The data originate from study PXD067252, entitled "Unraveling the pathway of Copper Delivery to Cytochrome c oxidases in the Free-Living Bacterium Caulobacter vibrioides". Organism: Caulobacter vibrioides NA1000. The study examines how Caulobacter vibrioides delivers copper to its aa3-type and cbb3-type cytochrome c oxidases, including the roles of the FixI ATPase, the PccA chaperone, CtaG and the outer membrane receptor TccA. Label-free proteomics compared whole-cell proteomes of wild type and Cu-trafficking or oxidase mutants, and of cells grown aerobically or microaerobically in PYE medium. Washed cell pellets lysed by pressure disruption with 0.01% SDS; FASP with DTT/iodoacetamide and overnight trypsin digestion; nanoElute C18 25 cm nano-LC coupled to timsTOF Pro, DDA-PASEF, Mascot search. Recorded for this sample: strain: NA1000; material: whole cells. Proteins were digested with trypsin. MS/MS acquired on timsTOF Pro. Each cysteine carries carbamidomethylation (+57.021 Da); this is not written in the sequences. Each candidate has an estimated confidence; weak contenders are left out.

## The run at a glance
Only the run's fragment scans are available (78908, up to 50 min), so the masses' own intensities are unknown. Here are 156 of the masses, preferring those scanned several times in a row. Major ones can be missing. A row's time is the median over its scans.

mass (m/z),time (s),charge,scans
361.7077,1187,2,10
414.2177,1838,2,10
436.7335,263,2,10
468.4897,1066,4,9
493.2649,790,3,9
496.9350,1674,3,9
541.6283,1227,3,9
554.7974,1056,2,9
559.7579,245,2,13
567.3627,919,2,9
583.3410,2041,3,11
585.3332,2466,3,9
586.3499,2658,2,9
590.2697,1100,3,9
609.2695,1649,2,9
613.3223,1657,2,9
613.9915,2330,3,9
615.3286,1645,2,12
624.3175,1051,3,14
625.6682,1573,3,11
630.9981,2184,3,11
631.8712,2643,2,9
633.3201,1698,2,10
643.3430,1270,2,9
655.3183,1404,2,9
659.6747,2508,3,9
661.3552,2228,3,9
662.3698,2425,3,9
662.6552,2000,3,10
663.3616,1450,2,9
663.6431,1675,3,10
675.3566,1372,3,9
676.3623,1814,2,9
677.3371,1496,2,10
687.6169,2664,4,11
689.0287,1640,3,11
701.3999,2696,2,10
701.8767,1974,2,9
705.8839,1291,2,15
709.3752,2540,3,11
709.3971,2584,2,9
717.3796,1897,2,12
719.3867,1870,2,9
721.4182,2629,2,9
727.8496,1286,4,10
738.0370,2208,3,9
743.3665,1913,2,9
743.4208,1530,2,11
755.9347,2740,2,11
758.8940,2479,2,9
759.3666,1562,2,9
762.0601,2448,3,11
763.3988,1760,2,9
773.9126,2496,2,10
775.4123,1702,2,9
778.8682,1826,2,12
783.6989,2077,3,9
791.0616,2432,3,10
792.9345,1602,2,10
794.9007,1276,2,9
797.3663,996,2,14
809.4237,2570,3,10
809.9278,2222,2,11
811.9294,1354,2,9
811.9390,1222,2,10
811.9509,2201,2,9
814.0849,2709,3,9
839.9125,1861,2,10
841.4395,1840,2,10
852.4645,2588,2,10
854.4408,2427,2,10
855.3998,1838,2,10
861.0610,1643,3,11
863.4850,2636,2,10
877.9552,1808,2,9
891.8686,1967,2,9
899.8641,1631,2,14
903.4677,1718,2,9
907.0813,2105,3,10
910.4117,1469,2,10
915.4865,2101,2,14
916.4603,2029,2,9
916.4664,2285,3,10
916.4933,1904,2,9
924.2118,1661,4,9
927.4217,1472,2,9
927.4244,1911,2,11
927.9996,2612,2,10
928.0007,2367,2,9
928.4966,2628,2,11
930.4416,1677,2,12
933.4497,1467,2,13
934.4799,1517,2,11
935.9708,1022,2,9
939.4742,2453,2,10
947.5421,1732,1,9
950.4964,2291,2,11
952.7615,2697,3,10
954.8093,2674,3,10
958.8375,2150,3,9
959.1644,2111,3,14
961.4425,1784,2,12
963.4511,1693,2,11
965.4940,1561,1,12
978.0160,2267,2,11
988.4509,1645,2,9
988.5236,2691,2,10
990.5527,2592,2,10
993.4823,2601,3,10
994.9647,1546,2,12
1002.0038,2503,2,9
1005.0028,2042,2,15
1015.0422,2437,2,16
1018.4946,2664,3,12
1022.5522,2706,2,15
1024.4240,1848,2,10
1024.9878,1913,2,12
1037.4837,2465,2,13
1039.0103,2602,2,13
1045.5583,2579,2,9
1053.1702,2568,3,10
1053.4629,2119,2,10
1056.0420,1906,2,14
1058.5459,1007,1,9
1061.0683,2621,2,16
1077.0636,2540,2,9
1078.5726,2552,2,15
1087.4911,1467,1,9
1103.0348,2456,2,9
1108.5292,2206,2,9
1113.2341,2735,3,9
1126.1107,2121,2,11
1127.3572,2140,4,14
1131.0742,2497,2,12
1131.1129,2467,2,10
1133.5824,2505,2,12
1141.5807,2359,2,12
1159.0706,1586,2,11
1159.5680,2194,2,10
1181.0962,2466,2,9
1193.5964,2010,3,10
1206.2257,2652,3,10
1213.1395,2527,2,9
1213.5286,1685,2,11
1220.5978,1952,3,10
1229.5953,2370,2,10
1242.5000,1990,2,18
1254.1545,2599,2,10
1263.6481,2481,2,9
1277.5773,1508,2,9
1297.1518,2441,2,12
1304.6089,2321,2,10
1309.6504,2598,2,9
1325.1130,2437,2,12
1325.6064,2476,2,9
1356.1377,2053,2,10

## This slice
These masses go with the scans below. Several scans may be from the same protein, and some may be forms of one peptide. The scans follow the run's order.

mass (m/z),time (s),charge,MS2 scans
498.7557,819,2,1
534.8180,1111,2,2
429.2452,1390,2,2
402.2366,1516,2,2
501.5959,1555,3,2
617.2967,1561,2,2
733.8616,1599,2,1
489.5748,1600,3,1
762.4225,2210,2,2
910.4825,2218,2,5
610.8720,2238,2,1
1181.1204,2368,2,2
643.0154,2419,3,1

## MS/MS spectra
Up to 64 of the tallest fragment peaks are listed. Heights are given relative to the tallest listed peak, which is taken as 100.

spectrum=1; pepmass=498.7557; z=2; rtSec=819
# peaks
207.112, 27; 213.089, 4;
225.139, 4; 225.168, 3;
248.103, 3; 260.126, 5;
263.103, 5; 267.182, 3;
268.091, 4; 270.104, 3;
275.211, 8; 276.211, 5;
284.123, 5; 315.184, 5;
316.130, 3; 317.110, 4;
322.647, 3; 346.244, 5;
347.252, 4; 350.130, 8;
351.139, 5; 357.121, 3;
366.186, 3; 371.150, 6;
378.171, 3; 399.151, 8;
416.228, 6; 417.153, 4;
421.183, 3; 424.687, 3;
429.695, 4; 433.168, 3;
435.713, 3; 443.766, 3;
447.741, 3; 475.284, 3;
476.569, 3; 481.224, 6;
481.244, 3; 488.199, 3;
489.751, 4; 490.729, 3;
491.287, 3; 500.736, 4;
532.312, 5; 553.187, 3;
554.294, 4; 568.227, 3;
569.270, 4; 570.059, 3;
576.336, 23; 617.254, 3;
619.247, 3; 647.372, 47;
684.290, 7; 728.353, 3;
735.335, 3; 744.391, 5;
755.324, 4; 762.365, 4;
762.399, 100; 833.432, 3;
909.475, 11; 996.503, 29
Peptide call: SFDATEAKK
Confidence: very high
Could also be: none
Explained peaks:
  275.211 y2
  346.244 y3
  475.284 y4
  576.336 y5
  647.372 y6
  762.399 y7
  909.475 y8
  350.130 b3
  315.184 y6-H2O++
  744.391 y7-H2O
  207.112 a2
  489.751 p-H2O++
  996.503 p
  263.103 int FD

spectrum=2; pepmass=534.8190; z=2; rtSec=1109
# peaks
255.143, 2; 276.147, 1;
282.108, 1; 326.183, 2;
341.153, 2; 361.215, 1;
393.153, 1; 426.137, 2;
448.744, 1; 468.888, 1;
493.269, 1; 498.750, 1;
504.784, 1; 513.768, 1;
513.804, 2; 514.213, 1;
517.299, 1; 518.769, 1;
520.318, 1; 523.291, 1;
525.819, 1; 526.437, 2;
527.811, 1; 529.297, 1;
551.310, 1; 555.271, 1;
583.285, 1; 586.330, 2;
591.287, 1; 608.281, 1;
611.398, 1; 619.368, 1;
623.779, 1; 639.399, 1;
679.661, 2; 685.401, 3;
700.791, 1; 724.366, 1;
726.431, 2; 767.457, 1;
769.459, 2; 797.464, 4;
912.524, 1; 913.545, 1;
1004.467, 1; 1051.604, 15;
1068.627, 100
Peptide call: RQVVGVSAPR
Confidence: high
Could also be: none
Explained peaks:
  586.330 y6
  685.401 y7
  912.524 y9
  639.399 b6
  726.431 b7
  797.464 b8
  255.143 y2-NH3
  326.183 y3-NH3
  523.291 b5-NH3
  611.398 a6
  525.819 p-H2O++
  1068.627 p

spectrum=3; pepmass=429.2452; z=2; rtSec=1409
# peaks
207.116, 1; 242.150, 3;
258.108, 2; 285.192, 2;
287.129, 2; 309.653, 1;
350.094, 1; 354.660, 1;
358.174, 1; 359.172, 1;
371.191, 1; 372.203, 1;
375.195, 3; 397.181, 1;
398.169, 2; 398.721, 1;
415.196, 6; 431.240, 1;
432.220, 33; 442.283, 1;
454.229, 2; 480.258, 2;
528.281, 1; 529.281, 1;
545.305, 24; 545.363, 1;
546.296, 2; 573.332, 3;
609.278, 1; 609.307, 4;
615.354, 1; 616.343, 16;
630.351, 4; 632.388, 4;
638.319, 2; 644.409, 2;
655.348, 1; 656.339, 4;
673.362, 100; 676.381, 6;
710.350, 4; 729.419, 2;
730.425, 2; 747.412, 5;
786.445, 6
Peptide call: ALGALGAER
Confidence: very high
Could also be: none
Explained peaks:
  375.195 y3
  432.220 y4
  545.305 y5
  616.343 y6
  673.362 y7
  786.445 y8
  242.150 b3
  358.174 y3-NH3
  415.196 y4-NH3
  528.281 y5-NH3
  655.348 y7-H2O
  656.339 y7-NH3
  258.108 int GAE
  371.191 int LGAE

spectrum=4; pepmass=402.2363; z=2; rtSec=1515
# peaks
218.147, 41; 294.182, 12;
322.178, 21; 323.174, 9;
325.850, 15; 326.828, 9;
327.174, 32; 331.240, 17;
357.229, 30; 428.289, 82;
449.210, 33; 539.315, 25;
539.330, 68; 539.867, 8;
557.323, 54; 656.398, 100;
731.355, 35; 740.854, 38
Peptide call: FVEPIAK
Confidence: very high
Could also be: none
Explained peaks:
  218.147 y2
  331.240 y3
  428.289 y4
  557.323 y5
  656.398 y6
  539.315 y5-H2O

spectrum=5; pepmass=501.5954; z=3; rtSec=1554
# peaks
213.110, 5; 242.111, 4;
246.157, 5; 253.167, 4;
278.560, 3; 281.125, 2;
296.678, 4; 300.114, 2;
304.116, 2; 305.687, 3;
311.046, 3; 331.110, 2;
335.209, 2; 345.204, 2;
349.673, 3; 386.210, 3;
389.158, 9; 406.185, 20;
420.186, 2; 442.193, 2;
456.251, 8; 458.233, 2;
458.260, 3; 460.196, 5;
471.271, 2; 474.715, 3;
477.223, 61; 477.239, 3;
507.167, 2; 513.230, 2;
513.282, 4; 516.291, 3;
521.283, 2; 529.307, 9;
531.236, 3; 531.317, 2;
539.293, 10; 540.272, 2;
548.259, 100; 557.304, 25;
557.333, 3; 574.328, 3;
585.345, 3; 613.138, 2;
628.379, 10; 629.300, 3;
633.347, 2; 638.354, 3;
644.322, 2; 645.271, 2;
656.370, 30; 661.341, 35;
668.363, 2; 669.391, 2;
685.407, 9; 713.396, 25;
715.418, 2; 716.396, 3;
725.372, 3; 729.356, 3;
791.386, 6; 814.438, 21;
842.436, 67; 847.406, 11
Peptide call: LRGETVGEIAACAR
Confidence: very high
Could also be: none
Explained peaks:
  246.157 y2
  406.185 y3
  477.223 y4
  548.259 y5
  661.341 y6
  847.406 y8
  456.251 b4
  557.304 b5
  656.370 b6
  713.396 b7
  842.436 b8
  389.158 y3-NH3
  460.196 y4-NH3
  531.236 y5-NH3
  644.322 y6-NH3
  253.167 b2-NH3
  539.293 b5-H2O
  540.272 b5-NH3
  638.354 b6-H2O
  529.307 a5
  628.379 a6
  814.438 a8

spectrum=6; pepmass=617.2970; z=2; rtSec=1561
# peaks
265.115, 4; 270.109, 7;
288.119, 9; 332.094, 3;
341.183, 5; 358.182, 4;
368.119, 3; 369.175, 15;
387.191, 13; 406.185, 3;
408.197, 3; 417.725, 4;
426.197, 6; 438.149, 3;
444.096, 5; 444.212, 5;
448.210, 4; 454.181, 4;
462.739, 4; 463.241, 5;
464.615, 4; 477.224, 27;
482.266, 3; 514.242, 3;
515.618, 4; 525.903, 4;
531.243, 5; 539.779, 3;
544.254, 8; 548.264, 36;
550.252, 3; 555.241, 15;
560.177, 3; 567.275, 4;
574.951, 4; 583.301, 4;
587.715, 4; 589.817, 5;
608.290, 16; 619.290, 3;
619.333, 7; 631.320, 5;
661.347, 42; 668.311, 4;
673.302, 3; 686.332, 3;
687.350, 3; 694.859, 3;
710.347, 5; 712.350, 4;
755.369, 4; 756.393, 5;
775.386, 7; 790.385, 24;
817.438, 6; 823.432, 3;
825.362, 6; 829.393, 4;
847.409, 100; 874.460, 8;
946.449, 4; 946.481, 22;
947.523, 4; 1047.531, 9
Compared with scan 5, this peptide measures about 269.18 Da lighter. Shared peaks include that scan's y3, y4, y5, y6 and y8. Shifted by that mass: scan 5's b5 to 288.119 (b3 here), b6 to 387.191 (b4 here), b7 to 444.212 (b5 here).
Peptide call: GETVGEIAACAR
Confidence: very high
Could also be: none
Explained peaks:
  406.185 y3
  477.224 y4
  548.264 y5
  661.347 y6
  790.385 y7
  847.409 y8
  946.481 y9
  1047.531 y10
  288.119 b3
  387.191 b4
  444.212 b5
  686.332 b7
  531.243 y5-NH3
  829.393 y8-H2O
  270.109 b3-H2O
  369.175 b4-H2O
  426.197 b5-H2O
  555.241 b6-H2O
  608.290 p-H2O++

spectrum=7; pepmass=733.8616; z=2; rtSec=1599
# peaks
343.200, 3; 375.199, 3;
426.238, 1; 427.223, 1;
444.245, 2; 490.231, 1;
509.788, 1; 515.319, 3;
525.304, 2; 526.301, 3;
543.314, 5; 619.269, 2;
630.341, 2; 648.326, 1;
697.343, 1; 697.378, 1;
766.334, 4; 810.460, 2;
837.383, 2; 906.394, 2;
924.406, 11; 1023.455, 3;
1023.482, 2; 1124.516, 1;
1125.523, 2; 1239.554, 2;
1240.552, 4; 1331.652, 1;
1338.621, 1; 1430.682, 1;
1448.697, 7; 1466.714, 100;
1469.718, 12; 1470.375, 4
Peptide call: KVDTVSAFEDEAR
Confidence: very high
Could also be: none
Explained peaks:
  375.199 y3
  490.231 y4
  619.269 y5
  766.334 y6
  837.383 y7
  924.406 y8
  1023.482 y9
  1124.516 y10
  1239.554 y11
  1338.621 y12
  343.200 b3
  444.245 b4
  543.314 b5
  630.341 b6
  906.394 y8-H2O
  426.238 b4-H2O
  427.223 b4-NH3
  525.304 b5-H2O
  515.319 a5
  1466.714 p

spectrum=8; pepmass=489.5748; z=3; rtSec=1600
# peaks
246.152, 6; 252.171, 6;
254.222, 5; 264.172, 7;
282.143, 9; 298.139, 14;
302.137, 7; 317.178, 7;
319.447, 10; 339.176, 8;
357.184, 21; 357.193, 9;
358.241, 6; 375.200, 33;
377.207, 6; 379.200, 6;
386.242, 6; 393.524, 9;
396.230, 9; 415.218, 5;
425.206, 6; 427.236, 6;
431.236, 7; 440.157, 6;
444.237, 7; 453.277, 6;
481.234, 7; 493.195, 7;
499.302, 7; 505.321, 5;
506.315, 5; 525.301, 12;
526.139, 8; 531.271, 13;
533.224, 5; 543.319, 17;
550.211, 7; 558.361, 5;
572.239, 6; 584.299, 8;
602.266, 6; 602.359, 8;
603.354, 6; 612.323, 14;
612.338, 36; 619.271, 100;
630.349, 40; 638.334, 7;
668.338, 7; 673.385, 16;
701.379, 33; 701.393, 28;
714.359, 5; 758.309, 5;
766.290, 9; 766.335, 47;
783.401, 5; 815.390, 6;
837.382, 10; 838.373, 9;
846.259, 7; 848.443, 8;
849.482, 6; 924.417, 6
The same neutral mass as scan 7, in a different charge state and at about the same time. Recurring here: scan 7's b4, b5, b6, y3, y5, y6, y7 and y8.
Peptide call: KVDTVSAFEDEAR
Confidence: very high
Could also be: none
Explained peaks:
  246.152 y2
  375.200 y3
  619.271 y5
  766.335 y6
  837.382 y7
  924.417 y8
  444.237 b4
  543.319 b5
  630.349 b6
  701.379 b7
  848.443 b8
  357.184 y3-H2O
  525.301 b5-H2O
  612.338 b6-H2O
  415.218 int VDTV

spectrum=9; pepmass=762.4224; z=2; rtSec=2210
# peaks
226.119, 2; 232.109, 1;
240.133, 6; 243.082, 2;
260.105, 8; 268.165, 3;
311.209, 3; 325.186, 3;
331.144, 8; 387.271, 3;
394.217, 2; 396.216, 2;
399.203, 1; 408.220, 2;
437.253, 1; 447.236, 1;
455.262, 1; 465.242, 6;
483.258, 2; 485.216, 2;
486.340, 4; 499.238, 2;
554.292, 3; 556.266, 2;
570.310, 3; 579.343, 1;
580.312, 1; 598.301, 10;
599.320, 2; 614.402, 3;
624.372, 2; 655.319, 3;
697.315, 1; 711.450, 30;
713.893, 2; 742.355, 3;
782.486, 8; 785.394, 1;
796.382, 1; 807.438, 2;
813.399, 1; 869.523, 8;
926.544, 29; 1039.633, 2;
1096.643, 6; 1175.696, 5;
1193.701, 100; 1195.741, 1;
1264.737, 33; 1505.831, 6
Peptide call: VCAPGLGSAPGAVVLR
Confidence: very high
Could also be: none
Explained peaks:
  387.271 y3
  486.340 y4
  614.402 y6
  711.450 y7
  782.486 y8
  869.523 y9
  926.544 y10
  1039.633 y11
  1096.643 y12
  1193.701 y13
  1264.737 y14
  260.105 b2
  331.144 b3
  485.216 b5
  598.301 b6
  655.319 b7
  742.355 b8
  813.399 b9
  455.262 y10-NH3++
  1175.696 y13-H2O
  232.109 a2
  570.310 a6
  785.394 a9
  226.119 int APG
  268.165 int PGL
  325.186 int PGLG
  483.258 int PGLGSA

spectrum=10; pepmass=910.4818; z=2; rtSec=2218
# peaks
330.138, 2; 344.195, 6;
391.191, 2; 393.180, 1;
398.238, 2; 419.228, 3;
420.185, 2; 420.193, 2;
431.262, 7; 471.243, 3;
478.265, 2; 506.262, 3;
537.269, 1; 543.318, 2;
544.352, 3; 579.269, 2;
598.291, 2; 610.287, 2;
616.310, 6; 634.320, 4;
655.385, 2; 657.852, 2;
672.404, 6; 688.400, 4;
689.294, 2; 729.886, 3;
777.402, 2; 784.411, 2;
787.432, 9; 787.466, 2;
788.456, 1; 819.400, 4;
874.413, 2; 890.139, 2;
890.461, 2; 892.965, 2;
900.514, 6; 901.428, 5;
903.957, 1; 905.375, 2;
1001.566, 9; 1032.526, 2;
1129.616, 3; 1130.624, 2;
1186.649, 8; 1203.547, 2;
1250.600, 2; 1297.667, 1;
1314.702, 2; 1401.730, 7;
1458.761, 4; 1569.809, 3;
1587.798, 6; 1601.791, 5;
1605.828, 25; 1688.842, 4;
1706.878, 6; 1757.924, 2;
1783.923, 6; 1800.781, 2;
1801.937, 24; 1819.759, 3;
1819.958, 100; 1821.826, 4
Peptide call: LTFGSQGQTLDQLNVAK
Confidence: very high
Could also be: none
Explained peaks:
  431.262 y4
  544.352 y5
  672.404 y6
  787.432 y7
  900.514 y8
  1001.566 y9
  1129.616 y10
  1186.649 y11
  1314.702 y12
  657.852 y12++
  1401.730 y13
  1458.761 y14
  729.886 y14++
  1605.828 y15
  1706.878 y16
  419.228 b4
  506.262 b5
  634.320 b6
  819.400 b8
  655.385 y6-NH3
  1297.667 y12-NH3
  1587.798 y15-H2O
  1688.842 y16-H2O
  344.195 b3-H2O
  616.310 b6-H2O
  478.265 a5
  1819.958 p
  393.180 int TFGS
  398.238 int LNVA
  1130.624 y10 iso1
Likely also present: STGDTGSAEVQVAILSER, charge 2, m/z 910.45; its peaks: y3 391.191, y6 688.400, y7 787.466, b13 1203.547

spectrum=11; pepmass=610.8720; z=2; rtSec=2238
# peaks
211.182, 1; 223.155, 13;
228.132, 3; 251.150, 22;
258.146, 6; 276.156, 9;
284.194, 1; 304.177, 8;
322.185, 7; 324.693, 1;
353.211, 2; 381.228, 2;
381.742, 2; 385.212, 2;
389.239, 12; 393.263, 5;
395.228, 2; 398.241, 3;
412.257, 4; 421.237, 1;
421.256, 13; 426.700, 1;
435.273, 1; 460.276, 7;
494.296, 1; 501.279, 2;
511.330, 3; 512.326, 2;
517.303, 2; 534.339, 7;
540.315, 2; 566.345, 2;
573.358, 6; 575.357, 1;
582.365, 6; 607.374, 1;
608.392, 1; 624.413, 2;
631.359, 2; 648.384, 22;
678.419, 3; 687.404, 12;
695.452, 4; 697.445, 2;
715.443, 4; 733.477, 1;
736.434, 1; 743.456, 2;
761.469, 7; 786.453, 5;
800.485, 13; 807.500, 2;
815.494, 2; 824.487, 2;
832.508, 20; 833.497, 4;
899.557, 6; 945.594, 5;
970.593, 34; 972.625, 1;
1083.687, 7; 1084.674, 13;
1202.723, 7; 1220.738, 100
Peptide call: HLAVLNLALEK
Confidence: very high
Could also be: none
Explained peaks:
  276.156 y2
  389.239 y3
  460.276 y4
  573.358 y5
  687.404 y6
  800.485 y7
  899.557 y8
  970.593 y9
  1083.687 y10
  251.150 b2
  322.185 b3
  421.256 b4
  534.339 b5
  648.384 b6
  324.693 b6++
  761.469 b7
  832.508 b8
  945.594 b9
  258.146 y2-H2O
  304.177 b3-H2O
  631.359 b6-NH3
  743.456 b7-H2O
  223.155 a2
  393.263 a4
  1220.738 p
  228.132 int LN
  284.194 int LAV
  398.241 int AVLN
  412.257 int LNLA

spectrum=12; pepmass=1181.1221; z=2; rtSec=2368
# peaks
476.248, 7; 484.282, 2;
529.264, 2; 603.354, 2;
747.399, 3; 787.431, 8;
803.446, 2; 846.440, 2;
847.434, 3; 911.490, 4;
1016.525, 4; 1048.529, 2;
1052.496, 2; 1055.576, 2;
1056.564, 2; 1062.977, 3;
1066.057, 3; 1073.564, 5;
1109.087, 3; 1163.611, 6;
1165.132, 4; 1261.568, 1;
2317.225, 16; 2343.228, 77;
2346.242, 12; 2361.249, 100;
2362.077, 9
Peptide call: unknown

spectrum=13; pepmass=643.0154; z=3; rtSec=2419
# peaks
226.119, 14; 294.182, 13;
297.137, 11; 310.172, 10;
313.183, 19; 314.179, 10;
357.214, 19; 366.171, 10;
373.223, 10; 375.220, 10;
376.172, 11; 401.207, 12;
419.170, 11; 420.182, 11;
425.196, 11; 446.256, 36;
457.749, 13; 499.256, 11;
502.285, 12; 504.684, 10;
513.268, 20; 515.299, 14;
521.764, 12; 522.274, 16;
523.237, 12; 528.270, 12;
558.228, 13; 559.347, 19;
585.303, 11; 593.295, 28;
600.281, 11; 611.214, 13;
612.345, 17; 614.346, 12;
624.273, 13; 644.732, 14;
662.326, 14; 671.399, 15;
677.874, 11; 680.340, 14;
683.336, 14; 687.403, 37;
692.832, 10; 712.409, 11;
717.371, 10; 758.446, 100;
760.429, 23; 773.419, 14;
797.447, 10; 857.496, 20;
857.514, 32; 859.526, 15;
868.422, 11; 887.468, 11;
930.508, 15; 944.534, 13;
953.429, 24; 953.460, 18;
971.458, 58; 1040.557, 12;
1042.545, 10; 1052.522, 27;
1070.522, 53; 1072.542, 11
Peptide call: GVAVHESFGSVVAQIAEVK
Confidence: very high
Could also be: none
Explained peaks:
  375.220 y3
  446.256 y4
  559.347 y5
  687.403 y6
  758.446 y7
  857.514 y8
  593.295 b6
  680.340 b7
  971.458 b10
  1070.522 b11
  585.303 b12++
  357.214 y3-H2O
  662.326 b7-H2O
  953.460 b10-H2O
  1052.522 b11-H2O

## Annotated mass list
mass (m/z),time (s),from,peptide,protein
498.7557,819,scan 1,SFDATEAKK,"Aerobic-type carbon monoxide dehydrogenase, large subunit CoxL (A0A0H3C4A2)"
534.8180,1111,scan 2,RQVVGVSAPR,trpD
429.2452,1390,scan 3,ALGALGAER,trpD
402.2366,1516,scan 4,FVEPIAK,trpD
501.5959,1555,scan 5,LRGETVGEIAACAR,trpD
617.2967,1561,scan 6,GETVGEIAACAR,trpD
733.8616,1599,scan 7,KVDTVSAFEDEAR,Gluconate kinase (A0A0H3C6T3)
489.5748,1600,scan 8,KVDTVSAFEDEAR,Gluconate kinase (A0A0H3C6T3)
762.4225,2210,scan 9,VCAPGLGSAPGAVVLR,Gluconate kinase (A0A0H3C6T3)
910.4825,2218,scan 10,LTFGSQGQTLDQLNVAK,"Aerobic-type carbon monoxide dehydrogenase, large subunit CoxL (A0A0H3C4A2)"
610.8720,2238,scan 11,HLAVLNLALEK,"Aerobic-type carbon monoxide dehydrogenase, large subunit CoxL (A0A0H3C4A2)"
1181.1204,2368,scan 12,unknown,-
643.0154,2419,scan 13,GVAVHESFGSVVAQIAEVK,"Aerobic-type carbon monoxide dehydrogenase, large subunit CoxL (A0A0H3C4A2)"

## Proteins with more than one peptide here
- Scans 1, 10, 11 and 13: 4 peptides of Aerobic-type carbon monoxide dehydrogenase, large subunit CoxL (CCNA_00021, A0A0H3C4A2). These scans cover residues 247-255, 371-387, 570-580 and 592-610 of its 730 residues.
- Scans 2, 3, 4, 5 and 6: 5 peptides of Anthranilate phosphoribosyltransferase (trpD, B8GWP8). These scans cover residues 49-62 and 191-216 of its 341 residues.
- Scans 7, 8 and 9: 2 peptides of Gluconate kinase (CCNA_00968, A0A0H3C6T3). These scans cover residues 345-360 and 480-492 of its 499 residues.